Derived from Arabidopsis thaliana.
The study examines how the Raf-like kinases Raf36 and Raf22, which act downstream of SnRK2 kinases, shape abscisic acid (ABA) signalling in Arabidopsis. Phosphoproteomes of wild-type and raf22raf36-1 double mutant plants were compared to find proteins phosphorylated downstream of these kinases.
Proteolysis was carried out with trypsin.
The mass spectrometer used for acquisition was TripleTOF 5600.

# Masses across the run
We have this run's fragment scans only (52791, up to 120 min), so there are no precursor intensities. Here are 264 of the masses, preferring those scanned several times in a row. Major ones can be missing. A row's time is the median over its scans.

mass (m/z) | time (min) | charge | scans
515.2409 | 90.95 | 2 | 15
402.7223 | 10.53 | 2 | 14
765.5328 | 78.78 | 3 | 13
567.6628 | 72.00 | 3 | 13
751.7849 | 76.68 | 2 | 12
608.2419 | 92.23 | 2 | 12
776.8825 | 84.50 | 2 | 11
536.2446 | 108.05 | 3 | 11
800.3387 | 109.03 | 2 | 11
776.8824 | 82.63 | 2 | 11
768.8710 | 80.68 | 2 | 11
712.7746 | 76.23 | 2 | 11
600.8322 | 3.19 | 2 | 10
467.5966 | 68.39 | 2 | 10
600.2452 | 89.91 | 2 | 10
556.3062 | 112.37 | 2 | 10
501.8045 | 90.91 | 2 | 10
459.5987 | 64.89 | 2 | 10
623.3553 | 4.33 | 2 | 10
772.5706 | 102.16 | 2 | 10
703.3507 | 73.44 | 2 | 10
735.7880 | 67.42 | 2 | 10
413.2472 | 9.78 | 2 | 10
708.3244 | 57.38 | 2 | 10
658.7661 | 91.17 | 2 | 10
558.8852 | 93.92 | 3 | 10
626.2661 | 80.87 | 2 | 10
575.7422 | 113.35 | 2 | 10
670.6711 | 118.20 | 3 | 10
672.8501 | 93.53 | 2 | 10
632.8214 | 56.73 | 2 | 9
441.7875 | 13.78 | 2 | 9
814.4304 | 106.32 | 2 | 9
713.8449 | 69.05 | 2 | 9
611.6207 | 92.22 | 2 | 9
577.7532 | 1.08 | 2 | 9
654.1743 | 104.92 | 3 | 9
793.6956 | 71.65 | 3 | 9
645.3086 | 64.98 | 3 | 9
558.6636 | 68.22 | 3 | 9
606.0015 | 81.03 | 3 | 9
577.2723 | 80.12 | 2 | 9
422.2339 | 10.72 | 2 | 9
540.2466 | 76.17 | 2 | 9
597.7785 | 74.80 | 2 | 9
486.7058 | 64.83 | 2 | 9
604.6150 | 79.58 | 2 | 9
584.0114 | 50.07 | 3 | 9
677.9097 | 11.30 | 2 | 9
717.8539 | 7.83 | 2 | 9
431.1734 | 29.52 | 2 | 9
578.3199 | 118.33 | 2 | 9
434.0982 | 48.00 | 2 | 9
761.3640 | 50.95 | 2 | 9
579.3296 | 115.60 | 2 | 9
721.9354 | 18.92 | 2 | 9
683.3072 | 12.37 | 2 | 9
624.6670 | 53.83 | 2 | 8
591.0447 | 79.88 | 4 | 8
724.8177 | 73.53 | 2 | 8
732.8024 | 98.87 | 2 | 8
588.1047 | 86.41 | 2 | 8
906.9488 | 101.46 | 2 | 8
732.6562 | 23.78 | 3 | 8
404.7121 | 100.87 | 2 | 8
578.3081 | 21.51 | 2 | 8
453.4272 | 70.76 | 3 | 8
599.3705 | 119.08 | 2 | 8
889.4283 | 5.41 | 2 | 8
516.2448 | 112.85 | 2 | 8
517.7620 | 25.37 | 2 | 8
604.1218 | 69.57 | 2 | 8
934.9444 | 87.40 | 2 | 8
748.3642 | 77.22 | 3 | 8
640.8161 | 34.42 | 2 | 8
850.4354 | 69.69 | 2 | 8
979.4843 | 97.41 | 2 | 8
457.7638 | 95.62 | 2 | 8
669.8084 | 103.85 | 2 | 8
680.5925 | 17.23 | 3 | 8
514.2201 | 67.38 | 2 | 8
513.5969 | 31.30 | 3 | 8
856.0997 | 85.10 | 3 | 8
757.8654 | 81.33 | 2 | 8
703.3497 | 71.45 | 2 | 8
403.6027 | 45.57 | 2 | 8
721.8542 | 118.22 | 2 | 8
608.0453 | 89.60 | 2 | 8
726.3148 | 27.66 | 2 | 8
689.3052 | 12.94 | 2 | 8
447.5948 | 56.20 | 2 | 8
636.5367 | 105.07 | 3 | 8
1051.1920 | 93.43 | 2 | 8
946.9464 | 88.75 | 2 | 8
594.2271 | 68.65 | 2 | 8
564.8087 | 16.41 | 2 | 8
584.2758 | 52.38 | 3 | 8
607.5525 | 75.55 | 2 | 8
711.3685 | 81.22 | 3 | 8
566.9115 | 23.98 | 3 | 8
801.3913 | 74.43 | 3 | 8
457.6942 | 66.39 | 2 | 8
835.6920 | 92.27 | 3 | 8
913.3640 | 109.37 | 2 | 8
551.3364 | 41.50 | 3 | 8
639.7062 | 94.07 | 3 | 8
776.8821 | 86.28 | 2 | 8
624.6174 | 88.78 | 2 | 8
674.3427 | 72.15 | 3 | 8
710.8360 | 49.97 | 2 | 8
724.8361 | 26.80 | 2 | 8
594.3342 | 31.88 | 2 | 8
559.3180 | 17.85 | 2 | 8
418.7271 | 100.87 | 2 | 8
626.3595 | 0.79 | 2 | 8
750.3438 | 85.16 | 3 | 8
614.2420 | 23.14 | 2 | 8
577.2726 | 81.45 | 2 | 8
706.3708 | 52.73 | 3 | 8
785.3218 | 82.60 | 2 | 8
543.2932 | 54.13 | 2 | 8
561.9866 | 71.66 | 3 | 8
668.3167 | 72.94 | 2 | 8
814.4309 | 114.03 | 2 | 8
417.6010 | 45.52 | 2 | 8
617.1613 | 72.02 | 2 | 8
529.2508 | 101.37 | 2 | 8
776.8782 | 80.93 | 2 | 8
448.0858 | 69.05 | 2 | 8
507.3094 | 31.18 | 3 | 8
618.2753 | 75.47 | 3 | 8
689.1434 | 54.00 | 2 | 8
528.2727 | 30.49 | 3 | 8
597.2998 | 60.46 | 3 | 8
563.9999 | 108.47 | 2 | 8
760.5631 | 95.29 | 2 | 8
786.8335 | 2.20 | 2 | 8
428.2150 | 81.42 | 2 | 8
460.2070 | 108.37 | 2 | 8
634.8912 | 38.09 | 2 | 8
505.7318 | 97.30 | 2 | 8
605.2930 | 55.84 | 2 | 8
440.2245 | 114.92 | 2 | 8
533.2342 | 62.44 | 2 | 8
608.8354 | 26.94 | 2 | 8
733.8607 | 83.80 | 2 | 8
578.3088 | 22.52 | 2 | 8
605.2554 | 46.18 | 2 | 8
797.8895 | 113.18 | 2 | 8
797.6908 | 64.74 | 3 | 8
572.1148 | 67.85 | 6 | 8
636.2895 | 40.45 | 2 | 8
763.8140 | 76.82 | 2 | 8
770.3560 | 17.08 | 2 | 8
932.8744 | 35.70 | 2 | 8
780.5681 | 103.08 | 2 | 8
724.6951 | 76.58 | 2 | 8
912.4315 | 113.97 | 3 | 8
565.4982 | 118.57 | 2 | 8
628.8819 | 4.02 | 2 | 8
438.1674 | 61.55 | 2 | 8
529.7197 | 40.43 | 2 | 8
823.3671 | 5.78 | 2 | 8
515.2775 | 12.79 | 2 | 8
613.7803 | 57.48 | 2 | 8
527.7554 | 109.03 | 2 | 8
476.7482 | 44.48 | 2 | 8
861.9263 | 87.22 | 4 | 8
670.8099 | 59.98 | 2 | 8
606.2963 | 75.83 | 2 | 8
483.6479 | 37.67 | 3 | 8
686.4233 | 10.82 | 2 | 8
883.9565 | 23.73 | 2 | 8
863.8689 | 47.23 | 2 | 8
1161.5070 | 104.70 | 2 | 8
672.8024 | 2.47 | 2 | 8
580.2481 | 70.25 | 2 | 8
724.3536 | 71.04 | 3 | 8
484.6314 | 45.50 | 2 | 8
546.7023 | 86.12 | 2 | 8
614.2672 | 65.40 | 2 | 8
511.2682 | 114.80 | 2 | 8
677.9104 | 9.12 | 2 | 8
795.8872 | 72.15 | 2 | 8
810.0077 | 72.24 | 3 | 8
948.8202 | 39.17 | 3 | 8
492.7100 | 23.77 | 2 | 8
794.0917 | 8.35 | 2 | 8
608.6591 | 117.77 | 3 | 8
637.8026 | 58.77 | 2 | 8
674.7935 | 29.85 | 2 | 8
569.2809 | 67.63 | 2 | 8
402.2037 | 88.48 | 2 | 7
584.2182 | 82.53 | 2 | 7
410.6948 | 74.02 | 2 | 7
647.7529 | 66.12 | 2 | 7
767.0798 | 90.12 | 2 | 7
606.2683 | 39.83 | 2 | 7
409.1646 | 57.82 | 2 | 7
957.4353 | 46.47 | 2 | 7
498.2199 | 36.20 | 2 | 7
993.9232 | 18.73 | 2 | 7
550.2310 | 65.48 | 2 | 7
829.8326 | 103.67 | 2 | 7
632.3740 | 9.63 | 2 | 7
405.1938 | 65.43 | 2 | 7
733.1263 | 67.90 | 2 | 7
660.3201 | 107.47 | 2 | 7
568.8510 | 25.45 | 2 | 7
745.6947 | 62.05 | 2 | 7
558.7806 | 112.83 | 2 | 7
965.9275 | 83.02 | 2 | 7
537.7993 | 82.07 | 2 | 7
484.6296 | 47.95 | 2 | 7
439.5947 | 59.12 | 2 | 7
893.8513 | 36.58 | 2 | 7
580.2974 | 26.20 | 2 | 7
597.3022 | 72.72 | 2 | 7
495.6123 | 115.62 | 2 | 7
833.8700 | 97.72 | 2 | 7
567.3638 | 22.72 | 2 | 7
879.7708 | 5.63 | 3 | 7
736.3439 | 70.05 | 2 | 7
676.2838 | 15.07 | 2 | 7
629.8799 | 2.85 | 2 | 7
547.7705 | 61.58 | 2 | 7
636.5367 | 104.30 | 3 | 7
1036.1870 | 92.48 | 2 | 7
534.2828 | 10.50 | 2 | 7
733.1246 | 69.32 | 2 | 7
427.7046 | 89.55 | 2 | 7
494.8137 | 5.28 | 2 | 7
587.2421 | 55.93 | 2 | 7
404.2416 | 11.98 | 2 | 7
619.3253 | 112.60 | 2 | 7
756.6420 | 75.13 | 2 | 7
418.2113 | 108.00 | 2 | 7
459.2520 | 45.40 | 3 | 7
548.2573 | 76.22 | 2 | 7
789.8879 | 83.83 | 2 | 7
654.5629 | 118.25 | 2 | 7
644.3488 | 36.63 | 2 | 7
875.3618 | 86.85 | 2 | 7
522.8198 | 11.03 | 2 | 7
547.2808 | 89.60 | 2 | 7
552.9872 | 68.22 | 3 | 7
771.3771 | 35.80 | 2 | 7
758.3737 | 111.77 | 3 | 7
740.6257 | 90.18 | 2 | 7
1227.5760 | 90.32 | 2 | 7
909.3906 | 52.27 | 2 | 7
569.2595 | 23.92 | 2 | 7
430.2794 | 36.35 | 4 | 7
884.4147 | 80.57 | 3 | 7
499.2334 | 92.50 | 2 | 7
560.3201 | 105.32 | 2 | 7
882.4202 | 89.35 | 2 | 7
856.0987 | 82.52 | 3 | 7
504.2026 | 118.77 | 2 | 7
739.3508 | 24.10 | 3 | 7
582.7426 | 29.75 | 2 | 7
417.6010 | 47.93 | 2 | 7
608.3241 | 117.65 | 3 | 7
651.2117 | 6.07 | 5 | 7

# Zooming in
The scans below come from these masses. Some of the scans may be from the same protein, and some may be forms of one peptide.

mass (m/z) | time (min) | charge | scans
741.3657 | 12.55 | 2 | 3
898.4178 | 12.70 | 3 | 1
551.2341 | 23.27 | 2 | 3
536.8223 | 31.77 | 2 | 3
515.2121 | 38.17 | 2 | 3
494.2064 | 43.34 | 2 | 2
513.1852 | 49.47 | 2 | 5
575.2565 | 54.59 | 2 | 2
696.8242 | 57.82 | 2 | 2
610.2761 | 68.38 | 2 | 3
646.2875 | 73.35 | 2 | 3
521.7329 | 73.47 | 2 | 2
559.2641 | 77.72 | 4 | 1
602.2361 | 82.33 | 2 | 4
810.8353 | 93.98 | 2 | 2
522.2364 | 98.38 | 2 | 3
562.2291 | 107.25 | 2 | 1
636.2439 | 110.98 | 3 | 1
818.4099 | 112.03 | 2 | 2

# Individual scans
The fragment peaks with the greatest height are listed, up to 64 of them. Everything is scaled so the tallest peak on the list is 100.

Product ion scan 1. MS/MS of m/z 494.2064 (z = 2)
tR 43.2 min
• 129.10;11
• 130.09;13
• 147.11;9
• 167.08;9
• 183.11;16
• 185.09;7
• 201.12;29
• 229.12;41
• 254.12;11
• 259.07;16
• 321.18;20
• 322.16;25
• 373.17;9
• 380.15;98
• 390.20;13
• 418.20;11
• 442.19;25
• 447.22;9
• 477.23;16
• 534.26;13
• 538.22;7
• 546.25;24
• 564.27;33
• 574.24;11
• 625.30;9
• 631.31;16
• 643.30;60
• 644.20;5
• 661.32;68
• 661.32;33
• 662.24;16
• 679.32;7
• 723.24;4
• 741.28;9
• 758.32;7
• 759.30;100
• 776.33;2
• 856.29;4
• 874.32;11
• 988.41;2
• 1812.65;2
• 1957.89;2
Explained peaks:
- 129.10: y1-H2O
- 130.09: y1-NH3
- 147.11: y1
- 201.12: a2
- 229.12: b2
- 321.18: y3
- 380.15: y7++
- 390.20: y4-H3PO4
- 477.23: y5-H3PO4
- 564.27: y6-H3PO4
- 661.32: y7-H3PO4
- 662.24: y6
- 741.28: y7-H2O
- 759.30: y7
- 776.33: y8-H3PO4
- 874.32: y8
Putative IDs:
  LDPSSS(+79.97)SSK (0.85)
  LDPSS(+79.97)SSSK (0.10)
The site of the modification is ambiguous.

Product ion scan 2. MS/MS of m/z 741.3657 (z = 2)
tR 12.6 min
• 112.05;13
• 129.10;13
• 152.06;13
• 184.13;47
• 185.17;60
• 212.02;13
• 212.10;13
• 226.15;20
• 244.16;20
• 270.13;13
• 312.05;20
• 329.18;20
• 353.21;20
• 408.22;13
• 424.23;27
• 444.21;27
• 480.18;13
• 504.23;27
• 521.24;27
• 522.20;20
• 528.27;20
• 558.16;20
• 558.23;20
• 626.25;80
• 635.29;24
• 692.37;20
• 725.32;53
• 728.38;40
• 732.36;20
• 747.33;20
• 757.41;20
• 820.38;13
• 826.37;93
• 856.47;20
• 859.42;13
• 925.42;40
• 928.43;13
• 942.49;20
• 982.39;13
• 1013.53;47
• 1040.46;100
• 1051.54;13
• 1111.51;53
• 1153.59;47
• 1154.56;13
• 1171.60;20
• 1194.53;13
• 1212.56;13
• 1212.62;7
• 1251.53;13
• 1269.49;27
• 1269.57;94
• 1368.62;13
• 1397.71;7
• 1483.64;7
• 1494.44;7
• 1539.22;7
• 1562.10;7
Explained peaks:
- 129.10: y1-H2O
- 226.15: y2-H2O
- 522.20: y4-NH3
- 528.27: y5-H3PO4
- 626.25: y5
- 635.29: y12++
- 692.37: prec-H3PO4++
- 725.32: y6
- 732.36: prec-H2O++
- 757.41: b8
- 826.37: y7
- 856.47: b9
- 925.42: y8
- 942.49: y9-H3PO4
- 1013.53: y10-H3PO4
- 1040.46: y9
- 1111.51: y10
- 1171.60: y12-H3PO4
- 1194.53: y11-H2O
- 1212.56: y11
- 1269.57: y12
- 1368.62: y13
Putative IDs:
  IVGTADVTVSQS(+79.97)PK (0.98)

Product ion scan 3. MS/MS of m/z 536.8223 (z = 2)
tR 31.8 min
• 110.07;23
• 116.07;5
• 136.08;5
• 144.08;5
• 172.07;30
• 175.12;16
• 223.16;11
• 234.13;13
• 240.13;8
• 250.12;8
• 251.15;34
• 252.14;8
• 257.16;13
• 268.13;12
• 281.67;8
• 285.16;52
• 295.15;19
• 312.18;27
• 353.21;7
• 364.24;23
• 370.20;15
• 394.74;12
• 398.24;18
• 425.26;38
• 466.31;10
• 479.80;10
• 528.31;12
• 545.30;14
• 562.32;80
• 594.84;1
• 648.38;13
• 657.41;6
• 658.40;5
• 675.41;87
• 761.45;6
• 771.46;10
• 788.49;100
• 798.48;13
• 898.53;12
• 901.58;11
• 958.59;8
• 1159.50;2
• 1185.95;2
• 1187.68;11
Explained peaks:
- 172.07: b2
- 175.12: y1
- 257.16: a3
- 268.13: b3-NH3
- 285.16: b3
- 394.74: y6++
- 398.24: b4
- 479.80: y8++
- 528.31: prec-NH3++
- 675.41: y5
- 771.46: y6-NH3
- 788.49: y6
- 898.53: b8
- 901.58: y7
- 958.59: y8
Putative IDs:
  NGILQMIKR (0.90)

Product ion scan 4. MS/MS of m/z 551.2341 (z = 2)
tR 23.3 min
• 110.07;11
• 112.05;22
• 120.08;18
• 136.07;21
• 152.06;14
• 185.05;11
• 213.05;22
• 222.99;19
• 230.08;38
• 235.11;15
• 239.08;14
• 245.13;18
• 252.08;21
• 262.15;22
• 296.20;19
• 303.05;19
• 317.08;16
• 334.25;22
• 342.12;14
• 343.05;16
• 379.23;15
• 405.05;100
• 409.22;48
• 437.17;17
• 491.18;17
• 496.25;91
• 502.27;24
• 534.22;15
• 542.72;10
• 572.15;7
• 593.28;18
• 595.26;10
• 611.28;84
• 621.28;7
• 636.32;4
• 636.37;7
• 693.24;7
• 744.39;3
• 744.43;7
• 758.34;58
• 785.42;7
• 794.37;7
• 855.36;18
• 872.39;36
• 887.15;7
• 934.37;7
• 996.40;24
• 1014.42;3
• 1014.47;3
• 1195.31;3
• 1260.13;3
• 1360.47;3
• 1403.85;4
Explained peaks:
- 213.05: b2-NH3
- 230.08: b2
- 245.13: y2-NH3
- 262.15: y2
- 409.22: y3
- 437.17: int. DSFS
- 491.18: b4
- 496.25: y4
- 542.72: prec-NH3++
- 593.28: y5-H2O
- 611.28: y5
- 693.24: b6
- 758.34: y6
- 855.36: y7-NH3
- 872.39: y7
Putative IDs:
  DNNFDSFSR (0.99)

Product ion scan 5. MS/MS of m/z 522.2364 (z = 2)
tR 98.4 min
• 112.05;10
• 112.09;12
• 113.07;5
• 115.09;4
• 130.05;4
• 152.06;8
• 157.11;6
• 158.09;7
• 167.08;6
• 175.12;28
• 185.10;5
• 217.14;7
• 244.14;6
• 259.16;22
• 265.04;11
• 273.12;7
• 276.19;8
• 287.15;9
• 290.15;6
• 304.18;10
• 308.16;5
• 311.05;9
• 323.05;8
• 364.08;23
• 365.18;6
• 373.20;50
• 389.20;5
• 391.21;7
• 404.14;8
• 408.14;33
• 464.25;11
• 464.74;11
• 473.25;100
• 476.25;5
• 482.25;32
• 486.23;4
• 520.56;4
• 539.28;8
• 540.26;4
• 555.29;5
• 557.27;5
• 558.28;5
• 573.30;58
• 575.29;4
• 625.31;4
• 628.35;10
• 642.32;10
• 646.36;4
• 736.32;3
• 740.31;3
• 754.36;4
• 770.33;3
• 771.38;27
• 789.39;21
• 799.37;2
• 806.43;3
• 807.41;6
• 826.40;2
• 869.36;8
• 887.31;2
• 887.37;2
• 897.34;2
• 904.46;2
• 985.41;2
Explained peaks:
- 158.09: y1-NH3
- 175.12: y1
- 273.12: y2-NH3
- 276.19: a2
- 287.15: y5++
- 290.15: y2
- 304.18: b2
- 373.20: b3-H3PO4
- 473.25: prec-H3PO4++
- 476.25: y4
- 555.29: y5-H2O
- 573.30: y5
- 642.32: y6-H3PO4
- 736.32: b6-H2O
- 740.31: y6
- 771.38: b7-H3PO4
- 789.39: y7-H3PO4
- 869.36: b7
- 887.37: y7
Putative IDs:
  RFS(+79.97)PSVDR (0.99)

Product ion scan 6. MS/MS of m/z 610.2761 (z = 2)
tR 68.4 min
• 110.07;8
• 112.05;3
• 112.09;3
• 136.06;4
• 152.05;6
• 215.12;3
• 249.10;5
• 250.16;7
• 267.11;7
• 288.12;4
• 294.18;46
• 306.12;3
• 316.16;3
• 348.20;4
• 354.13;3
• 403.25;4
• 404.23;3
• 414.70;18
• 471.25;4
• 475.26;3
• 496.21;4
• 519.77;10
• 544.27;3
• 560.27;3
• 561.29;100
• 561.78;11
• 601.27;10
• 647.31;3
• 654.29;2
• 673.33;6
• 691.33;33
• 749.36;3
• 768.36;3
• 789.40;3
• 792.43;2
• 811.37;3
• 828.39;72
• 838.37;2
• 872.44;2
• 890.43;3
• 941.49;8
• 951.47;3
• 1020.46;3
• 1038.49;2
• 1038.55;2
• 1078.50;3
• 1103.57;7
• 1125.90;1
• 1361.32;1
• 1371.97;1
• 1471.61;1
Explained peaks:
- 110.07: H immonium
- 112.09: R-NH3 immonium
- 267.11: int. HE
- 294.18: b3-H3PO4
- 316.16: y3-NH3
- 348.20: int. PIH
- 414.70: y8++
- 471.25: y9++
- 475.26: y5
- 519.77: y10++
- 561.29: prec-H3PO4++
- 601.27: prec-H2O++
- 647.31: b6-H3PO4
- 673.33: y7-H2O
- 691.33: y7
- 789.40: b8-H3PO4
- 811.37: y8-NH3
- 828.39: y8
- 890.43: b9-H3PO4
- 941.49: y9
- 1038.55: y10
Putative IDs:
  T(+79.97)PIHESAATGR (0.99)

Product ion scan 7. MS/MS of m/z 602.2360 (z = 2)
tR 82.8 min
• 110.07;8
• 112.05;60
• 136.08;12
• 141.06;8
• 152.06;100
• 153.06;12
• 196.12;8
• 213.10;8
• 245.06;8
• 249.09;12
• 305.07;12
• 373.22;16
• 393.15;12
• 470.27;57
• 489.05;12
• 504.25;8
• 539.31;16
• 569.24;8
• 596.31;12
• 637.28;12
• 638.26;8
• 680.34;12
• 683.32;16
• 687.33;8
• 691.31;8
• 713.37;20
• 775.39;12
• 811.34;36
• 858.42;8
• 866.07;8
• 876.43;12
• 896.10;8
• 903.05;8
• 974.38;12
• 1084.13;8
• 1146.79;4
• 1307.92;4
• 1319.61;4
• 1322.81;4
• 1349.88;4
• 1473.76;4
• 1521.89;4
Explained peaks:
- 136.08: Y immonium
- 373.22: y3
- 393.15: b3
- 470.27: y4
- 539.31: y5-H3PO4
- 637.28: y5
- 713.37: y7-H3PO4
- 811.34: y7
- 876.43: y8-H3PO4
Putative IDs:
  NDYSSS(+79.97)PPTR (0.99)

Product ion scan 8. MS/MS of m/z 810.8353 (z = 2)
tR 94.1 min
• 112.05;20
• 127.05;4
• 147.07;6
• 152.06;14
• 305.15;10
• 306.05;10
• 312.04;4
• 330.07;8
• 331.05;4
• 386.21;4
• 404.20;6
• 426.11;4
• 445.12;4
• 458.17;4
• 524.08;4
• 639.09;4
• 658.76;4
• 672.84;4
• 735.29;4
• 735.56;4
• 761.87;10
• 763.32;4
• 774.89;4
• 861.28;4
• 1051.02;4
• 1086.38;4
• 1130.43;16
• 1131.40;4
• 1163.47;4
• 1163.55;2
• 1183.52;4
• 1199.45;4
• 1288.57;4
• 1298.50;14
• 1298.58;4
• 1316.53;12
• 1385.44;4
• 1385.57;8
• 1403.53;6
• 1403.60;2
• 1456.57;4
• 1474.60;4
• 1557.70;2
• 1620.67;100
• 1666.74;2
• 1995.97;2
Explained peaks:
- 147.07: y1
- 305.15: y3
- 386.21: y4-H2O
- 458.17: b5
- 658.76: b13++
- 763.32: b8-H3PO4
- 861.28: b8
- 1130.43: b11
- 1199.45: b12-H2O
- 1298.50: b13-H2O
- 1316.53: b13
- 1385.57: b14-H2O
- 1403.53: b14
- 1456.57: b15-H2O
- 1474.60: b15
- 1620.67: prec
Putative IDs:
  GNNGDVHS(+79.97)PTASVSAQ (0.70)

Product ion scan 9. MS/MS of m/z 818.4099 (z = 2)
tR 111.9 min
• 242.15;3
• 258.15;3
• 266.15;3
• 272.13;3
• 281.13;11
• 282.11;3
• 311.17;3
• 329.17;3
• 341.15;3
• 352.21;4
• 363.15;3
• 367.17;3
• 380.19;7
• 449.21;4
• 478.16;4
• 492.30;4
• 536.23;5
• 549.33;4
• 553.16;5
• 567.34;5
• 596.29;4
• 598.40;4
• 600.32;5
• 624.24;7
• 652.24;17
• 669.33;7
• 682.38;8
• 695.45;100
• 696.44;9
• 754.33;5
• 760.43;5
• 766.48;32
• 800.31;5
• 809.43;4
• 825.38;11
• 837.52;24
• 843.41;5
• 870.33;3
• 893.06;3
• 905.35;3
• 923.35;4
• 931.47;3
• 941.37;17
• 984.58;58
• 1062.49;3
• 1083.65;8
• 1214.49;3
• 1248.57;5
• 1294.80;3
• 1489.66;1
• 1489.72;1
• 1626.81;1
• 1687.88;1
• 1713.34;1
Explained peaks:
- 242.15: int. LQ
- 258.15: y2-NH3
- 311.17: int. PNV
- 341.15: b4-H3PO4
- 553.16: b5
- 598.40: y5
- 652.24: b6
- 682.38: y13-H3PO4++
- 695.45: y6
- 766.48: y7
- 837.52: y8
- 843.41: b9-H3PO4
- 870.33: b8
- 923.35: b9-H2O
- 941.37: b9
- 984.58: y9
- 1083.65: y10
- 1248.57: b12
- 1489.72: b14
Putative IDs:
  SSS(+79.97)PNVFAAPPILQK (0.95)

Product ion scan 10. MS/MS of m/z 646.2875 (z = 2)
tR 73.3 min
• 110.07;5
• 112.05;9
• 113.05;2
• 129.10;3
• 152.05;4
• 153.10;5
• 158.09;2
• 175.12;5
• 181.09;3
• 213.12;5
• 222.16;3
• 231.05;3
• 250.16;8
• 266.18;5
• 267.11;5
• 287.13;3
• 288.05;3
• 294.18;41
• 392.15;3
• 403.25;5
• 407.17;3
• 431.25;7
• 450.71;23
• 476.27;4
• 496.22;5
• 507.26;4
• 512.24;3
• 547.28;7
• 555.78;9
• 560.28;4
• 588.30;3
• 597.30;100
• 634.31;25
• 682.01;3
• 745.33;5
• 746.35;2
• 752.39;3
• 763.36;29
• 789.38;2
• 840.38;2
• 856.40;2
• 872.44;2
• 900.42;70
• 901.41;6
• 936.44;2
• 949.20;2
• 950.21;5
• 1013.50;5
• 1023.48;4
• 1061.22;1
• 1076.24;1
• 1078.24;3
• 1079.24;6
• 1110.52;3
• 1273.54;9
Explained peaks:
- 158.09: y1-NH3
- 175.12: y1
- 181.09: b2-H3PO4
- 267.11: int. HE
- 287.13: y2-NH3
- 294.18: b3-H3PO4
- 392.15: b3
- 431.25: b4-H3PO4
- 450.71: y8++
- 507.26: y9++
- 547.28: y5
- 555.78: y10++
- 560.28: b5-H3PO4
- 597.30: prec-H3PO4++
- 634.31: y6
- 745.33: y7-H2O
- 763.36: y7
- 789.38: b8-H3PO4
- 900.42: y8
- 1013.50: y9
Putative IDs:
  T(+79.97)PIHESAATER (0.99)

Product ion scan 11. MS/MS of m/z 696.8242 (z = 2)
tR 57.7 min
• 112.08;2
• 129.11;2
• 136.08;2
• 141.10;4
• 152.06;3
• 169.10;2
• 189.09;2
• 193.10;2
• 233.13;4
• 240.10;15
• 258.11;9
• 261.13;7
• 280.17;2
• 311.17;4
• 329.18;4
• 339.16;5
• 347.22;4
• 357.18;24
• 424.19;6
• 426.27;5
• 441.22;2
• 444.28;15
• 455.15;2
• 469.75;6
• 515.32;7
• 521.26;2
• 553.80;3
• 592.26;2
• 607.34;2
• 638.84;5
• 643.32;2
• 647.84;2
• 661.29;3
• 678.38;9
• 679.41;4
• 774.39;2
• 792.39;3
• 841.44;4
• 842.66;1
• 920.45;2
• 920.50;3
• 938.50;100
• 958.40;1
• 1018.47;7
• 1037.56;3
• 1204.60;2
Explained peaks:
- 136.08: Y immonium
- 189.09: b2
- 258.11: b3-H3PO4
- 357.18: b4-H3PO4
- 424.19: int. PYY
- 426.27: y4-H2O
- 444.28: y4
- 455.15: b4
- 469.75: y8++
- 515.32: y5
- 553.80: y10-H3PO4++
- 647.84: prec-H3PO4++
- 678.38: y6
- 841.44: y7
- 920.50: y8-H2O
- 938.50: y8
- 1037.56: y9
Putative IDs:
  STS(+79.97)VPYYAPSIK (0.95)

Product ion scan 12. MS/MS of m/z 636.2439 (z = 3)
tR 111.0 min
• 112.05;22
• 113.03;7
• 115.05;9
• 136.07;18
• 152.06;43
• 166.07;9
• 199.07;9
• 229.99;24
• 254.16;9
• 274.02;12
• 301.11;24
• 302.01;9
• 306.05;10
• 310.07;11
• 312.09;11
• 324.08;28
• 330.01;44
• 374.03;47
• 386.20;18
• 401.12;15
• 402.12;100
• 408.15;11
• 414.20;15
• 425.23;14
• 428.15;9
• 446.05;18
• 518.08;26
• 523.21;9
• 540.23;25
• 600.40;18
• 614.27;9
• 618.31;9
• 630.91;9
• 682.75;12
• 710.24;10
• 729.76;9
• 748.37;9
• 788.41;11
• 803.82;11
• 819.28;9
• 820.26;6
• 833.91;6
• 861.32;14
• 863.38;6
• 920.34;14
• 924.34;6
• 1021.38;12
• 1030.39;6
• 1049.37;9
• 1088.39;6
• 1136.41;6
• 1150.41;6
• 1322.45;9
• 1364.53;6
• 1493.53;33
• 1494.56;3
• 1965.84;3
Explained peaks:
- 115.05: b2
- 301.11: b4
- 386.20: a5
- 414.20: b5
- 523.21: y4-NH3
- 540.23: y4
- 710.24: y10-NH3++
- 803.82: y12++
- 861.32: y13++
- 1049.37: y6
- 1150.41: y7
- 1322.45: y9
- 1493.53: y11
Putative IDs:
  GGADLGNGDTTC(+305.07)DSYR (0.90)

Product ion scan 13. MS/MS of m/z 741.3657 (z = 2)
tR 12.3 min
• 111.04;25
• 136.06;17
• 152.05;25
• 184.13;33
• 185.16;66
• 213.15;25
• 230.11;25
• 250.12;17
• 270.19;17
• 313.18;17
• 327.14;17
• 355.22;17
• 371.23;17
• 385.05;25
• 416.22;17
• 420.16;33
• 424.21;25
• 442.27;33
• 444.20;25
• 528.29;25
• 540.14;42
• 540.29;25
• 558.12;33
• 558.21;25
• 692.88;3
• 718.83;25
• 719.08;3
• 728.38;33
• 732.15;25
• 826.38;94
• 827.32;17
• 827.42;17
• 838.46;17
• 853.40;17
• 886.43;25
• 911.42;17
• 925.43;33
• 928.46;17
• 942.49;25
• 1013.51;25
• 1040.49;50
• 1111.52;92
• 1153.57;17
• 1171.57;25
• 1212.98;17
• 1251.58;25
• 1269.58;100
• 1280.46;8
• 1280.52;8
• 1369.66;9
Same precursor as scan 2 and at about the same time. Shared peaks include that scan's y7, y8, y10 and y12.
Explained peaks:
- 185.16: a2
- 313.18: y3-H3PO4
- 371.23: b4
- 416.22: int. TVSQ
- 442.27: b5
- 528.29: y5-H3PO4
- 728.38: y7-H3PO4
- 826.38: y7
- 838.46: b9-H2O
- 925.43: y8
- 942.49: y9-H3PO4
- 1013.51: y10-H3PO4
- 1111.52: y10
- 1251.58: y12-H2O
- 1269.58: y12
Putative IDs:
  IVGTADVTVSQS(+79.97)PK (0.90)
  IVGTADVTVS(+79.97)QSPK (0.05)
The site of the modification is ambiguous.

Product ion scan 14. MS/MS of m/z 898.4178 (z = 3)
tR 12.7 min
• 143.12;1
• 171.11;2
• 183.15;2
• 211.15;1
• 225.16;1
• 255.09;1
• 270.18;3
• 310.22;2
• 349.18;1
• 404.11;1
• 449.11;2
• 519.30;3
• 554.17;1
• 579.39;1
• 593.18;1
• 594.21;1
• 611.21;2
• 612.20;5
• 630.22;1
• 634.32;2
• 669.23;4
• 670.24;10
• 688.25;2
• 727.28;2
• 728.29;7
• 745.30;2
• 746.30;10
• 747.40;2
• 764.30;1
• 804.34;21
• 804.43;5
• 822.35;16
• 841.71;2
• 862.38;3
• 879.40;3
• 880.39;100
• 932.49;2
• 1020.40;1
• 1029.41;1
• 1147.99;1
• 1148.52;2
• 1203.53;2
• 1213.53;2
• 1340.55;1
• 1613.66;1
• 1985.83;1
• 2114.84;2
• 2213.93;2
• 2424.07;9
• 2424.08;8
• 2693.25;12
Explained peaks:
- 143.12: a2
- 171.11: b2
- 270.18: b3
- 349.18: y3
- 519.30: y5
- 579.39: b6
- 634.32: y6
- 747.40: y7
- 804.43: y8
- 932.49: y9
- 1020.40: y16-H2O++
- 1029.41: y16++
- 1203.53: y20-H2O++
- 1340.55: y10
- 1613.66: y12
- 2114.84: y17
- 2213.93: y18
- 2424.07: y20
- 2693.25: prec
Putative IDs:
  GLVPLVGSNNESWC(+305.07)QGLDGLSSR (0.90)

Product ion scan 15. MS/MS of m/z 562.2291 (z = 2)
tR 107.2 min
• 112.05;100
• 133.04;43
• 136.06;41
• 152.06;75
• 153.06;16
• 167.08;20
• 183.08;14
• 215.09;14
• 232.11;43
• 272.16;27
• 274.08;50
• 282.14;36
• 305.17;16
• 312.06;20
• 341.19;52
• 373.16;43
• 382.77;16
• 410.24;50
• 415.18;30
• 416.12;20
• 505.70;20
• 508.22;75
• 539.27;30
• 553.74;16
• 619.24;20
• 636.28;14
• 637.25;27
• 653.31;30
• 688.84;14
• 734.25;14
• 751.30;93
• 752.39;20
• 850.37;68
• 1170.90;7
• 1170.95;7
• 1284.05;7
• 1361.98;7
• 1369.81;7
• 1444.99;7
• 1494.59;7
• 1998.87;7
Explained peaks:
- 133.04: C(cam) immonium
- 274.08: b2
- 373.16: b3
- 410.24: y4-H3PO4
- 505.70: y8++
- 508.22: y4
- 539.27: y5-H3PO4
- 637.25: y5
- 653.31: y6-H3PO4
- 751.30: y6
- 752.39: y7-H3PO4
- 850.37: y7
Putative IDs:
  (+42.01)-AC(+57.02)VNEPS(+79.97)PK (0.98)

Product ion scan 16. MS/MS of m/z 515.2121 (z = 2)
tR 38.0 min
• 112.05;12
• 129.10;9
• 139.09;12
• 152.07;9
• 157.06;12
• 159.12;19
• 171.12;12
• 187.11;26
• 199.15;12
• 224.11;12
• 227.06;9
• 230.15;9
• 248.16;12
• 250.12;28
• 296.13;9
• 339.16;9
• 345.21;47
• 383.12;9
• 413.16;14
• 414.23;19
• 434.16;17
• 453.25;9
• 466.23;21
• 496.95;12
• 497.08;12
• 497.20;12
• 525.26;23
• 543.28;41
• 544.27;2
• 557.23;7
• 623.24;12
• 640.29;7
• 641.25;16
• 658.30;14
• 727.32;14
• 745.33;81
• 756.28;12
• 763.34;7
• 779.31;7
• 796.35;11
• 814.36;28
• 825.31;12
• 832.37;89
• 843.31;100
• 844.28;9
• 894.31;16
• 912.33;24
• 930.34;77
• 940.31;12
Explained peaks:
- 129.10: y1-H2O
- 159.12: a2
- 187.11: b2
- 230.15: y2-H2O
- 248.16: y2
- 345.21: y3
- 414.23: y4-H3PO4
- 543.28: y5-H3PO4
- 623.24: y5-H2O
- 641.25: y5
- 658.30: y6-H3PO4
- 745.33: y7-H3PO4
- 756.28: y6
- 825.31: y7-H2O
- 832.37: y8-H3PO4
- 843.31: y7
- 912.33: y8-H2O
- 930.34: y8
Putative IDs:
  VSSDES(+79.97)PTK (0.98)

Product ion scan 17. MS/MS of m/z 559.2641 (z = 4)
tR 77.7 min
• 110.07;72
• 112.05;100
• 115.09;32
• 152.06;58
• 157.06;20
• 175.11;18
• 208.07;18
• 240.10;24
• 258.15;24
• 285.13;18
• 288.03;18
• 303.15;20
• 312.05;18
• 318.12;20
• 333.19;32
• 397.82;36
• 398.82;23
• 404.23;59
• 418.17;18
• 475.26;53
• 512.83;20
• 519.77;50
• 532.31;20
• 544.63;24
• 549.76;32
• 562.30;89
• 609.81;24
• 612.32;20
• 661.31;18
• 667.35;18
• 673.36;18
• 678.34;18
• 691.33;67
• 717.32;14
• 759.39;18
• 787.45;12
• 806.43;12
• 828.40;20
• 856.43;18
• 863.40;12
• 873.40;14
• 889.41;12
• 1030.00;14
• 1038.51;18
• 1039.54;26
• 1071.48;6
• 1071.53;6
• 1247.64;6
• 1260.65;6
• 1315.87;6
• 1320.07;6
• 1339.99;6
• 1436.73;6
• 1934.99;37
Against scan 6, this peptide measures about 1014.49 Da heavier. Shared peaks include scan 6's y5, y7, y8 and y10++.
Explained peaks:
- 110.07: H immonium
- 333.19: y3
- 404.23: y4
- 475.26: y5
- 519.77: y10++
- 549.76: b10-H3PO4++
- 562.30: y6
- 691.33: y7
- 828.40: y8
- 1934.99: y18-H2O
Putative IDs:
  S(+79.97)NTSDTRPRTPIHESAATGR (0.60)
  SNTS(+79.97)DTRPRTPIHESAATGR (0.15)
  SNT(+79.97)SDTRPRTPIHESAATGR (0.05)
  SNTSDTRPRT(+79.97)PIHESAATGR (0.05)
The site of the modification is ambiguous.

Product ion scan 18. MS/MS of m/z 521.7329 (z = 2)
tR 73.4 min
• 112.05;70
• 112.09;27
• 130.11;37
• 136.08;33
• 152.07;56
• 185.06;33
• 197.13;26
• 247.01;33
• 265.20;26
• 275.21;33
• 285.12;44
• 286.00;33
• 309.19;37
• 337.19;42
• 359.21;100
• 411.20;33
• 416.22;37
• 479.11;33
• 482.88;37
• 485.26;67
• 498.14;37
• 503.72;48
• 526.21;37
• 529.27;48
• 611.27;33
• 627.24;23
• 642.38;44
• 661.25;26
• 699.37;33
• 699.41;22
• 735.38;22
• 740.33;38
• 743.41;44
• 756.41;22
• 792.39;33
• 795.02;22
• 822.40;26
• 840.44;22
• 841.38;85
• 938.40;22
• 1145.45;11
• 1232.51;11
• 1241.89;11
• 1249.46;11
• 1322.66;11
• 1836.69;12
Explained peaks:
- 185.06: b2-NH3
- 285.12: b3-H2O
- 359.21: y3
- 416.22: b4
- 526.21: y4
- 529.27: y5-H3PO4
- 627.24: y5
- 740.33: y6
- 743.41: y7-H3PO4
- 841.38: y7
Putative IDs:
  NSTLTS(+79.97)PSR (0.95)

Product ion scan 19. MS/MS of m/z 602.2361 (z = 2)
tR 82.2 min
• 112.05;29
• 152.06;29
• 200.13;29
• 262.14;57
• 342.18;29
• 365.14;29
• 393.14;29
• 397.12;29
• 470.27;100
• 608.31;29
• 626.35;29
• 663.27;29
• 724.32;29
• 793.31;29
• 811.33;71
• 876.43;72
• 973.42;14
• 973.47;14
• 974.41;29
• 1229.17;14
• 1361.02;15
Same precursor as scan 7. Shared peaks include scan 7's b3, y4 and y7.
Explained peaks:
- 365.14: a3
- 393.14: b3
- 470.27: y4
- 793.31: y7-H2O
- 811.33: y7
- 876.43: y8-H3PO4
- 974.41: y8
Putative IDs:
  NDYSSS(+79.97)PPTR (0.70)
  NDYSS(+79.97)SPPTR (0.10)
  NDYS(+79.97)SSPPTR (0.10)
The site of the modification is ambiguous.

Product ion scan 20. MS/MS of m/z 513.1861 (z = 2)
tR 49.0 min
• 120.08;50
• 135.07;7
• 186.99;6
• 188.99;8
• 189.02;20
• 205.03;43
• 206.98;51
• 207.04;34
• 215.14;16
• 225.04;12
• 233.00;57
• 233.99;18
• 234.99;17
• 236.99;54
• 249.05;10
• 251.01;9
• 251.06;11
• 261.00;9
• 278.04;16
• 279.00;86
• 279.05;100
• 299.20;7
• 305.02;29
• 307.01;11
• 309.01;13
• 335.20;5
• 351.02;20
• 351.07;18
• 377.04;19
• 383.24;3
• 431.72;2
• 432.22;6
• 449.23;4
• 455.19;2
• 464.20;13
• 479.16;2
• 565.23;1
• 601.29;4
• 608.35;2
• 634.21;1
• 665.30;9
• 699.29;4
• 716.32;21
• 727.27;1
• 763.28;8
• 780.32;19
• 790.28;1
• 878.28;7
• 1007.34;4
Explained peaks:
- 120.08: F immonium
- 335.20: y3
- 449.23: y4
- 464.20: prec-H3PO4++
- 479.16: b4-H3PO4
- 665.30: y6-H3PO4
- 763.28: y6
- 780.32: y7-H3PO4
- 878.28: y7
Putative IDs:
  FDS(+79.97)M(+15.99)NSTK (0.85)

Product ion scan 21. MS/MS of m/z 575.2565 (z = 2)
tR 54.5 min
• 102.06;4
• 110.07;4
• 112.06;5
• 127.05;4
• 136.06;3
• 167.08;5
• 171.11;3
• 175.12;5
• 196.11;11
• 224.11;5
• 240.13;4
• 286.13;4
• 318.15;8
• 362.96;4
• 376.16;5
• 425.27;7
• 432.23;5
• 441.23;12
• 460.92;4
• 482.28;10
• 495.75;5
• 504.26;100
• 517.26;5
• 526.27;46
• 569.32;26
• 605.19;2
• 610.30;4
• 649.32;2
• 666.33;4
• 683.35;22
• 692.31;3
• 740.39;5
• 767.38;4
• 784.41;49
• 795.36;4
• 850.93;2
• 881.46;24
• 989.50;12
Explained peaks:
- 110.07: H immonium
- 175.12: y1
- 425.27: y3
- 432.23: y8-H2O++
- 441.23: y8++
- 482.28: y4
- 526.27: prec-H3PO4++
- 569.32: y5
- 666.33: y6-NH3
- 683.35: y6
- 767.38: y7-NH3
- 784.41: y7
- 881.46: y8
Putative IDs:
  TS(+79.97)PTNSGHLR (0.85)
  T(+79.97)SPTNSGHLR (0.15)
The site of the modification is ambiguous.

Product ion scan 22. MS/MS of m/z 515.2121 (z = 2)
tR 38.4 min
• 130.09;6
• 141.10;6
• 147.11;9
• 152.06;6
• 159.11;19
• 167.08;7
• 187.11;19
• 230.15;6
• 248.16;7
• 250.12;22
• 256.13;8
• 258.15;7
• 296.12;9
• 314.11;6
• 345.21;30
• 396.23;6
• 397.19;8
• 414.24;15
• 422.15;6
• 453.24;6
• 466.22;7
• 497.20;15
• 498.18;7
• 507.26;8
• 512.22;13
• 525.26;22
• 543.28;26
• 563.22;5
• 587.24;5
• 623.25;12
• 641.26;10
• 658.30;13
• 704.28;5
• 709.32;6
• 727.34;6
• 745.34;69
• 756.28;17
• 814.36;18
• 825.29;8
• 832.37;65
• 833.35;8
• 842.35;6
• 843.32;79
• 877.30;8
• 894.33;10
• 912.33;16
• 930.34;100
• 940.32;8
The same precursor as scan 16 and at about the same time. The peaks in common include scan 16's b2, y2, y3, y5, y6, y7 and y8.
Explained peaks:
- 130.09: y1-NH3
- 147.11: y1
- 159.11: a2
- 187.11: b2
- 230.15: y2-H2O
- 248.16: y2
- 256.13: b3-H2O
- 345.21: y3
- 414.24: y4-H3PO4
- 422.15: y7++
- 466.22: prec-H3PO4++
- 512.22: y4
- 543.28: y5-H3PO4
- 587.24: b6-H3PO4
- 623.25: y5-H2O
- 641.26: y5
- 658.30: y6-H3PO4
- 745.34: y7-H3PO4
- 756.28: y6
- 825.29: y7-H2O
- 832.37: y8-H3PO4
- 843.32: y7
- 912.33: y8-H2O
- 930.34: y8
Putative IDs:
  VSSDES(+79.97)PTK (0.99)

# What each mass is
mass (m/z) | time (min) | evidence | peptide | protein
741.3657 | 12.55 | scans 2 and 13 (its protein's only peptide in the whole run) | IVGTADVTVSQS(+79.97)PK | CYCT1-4 (rests on one peptide)
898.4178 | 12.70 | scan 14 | GLVPLVGSNNESWC(+305.07)QGLDGLSSR | FBA2
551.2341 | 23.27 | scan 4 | DNNFDSFSR | ATEH1
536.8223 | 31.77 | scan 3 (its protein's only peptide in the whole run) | NGILQMIKR | RNA polymerase II subunit A C-terminal domain phosphatase SSU72 (A0A178WB11) (rests on one peptide)
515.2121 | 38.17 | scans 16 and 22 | VSSDES(+79.97)PTK | ATEH1
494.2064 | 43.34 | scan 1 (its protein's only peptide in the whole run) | LDPSSS(+79.97)SSK (site uncertain) | SIK1 (rests on one peptide)
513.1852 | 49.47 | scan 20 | FDS(+79.97)M(+15.99)NSTK | ATEH1
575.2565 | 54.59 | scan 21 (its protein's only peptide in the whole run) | TS(+79.97)PTNSGHLR (site uncertain) | BKI1 (rests on one peptide)
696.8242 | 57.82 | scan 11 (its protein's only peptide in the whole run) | STS(+79.97)VPYYAPSIK | hypothetical protein (A0A654FW52) (rests on one peptide)
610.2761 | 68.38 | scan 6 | T(+79.97)PIHESAATGR | pEARLI 4
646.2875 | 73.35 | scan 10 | T(+79.97)PIHESAATER | pEARLI 4
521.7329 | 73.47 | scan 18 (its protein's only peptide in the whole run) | NSTLTS(+79.97)PSR | PCBER1 (rests on one peptide)
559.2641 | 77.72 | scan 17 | S(+79.97)NTSDTRPRTPIHESAATGR (site uncertain) | pEARLI 4
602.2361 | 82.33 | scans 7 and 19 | NDYSSS(+79.97)PPTR | CBE1
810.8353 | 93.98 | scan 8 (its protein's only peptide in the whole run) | GNNGDVHS(+79.97)PTASVSAQ (uncertain) | EXO84B, if the peptide is right (rests on one peptide)
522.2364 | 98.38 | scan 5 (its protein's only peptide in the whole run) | RFS(+79.97)PSVDR | SR30 (rests on one peptide)
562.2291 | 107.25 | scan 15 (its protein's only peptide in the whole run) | (+42.01)-AC(+57.02)VNEPS(+79.97)PK | DUT (rests on one peptide)
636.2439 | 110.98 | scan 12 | GGADLGNGDTTC(+305.07)DSYR | TGG2
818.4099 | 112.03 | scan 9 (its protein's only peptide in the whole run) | SSS(+79.97)PNVFAAPPILQK | HEN1 (rests on one peptide)

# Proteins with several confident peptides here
- Scans 4, 16, 20 and 22: 3 peptides of Calcium-binding EF hand family protein (ATEH1, Q9LM78). These scans cover residues 889-897, 972-979 and 1003-1011 of its 1019 residues.
- Scans 6, 10 and 17: 3 peptides of PEARLI 4 protein (pEARLI 4, Q39177). These scans cover residues 195-214 and 239-249 of its 766 residues.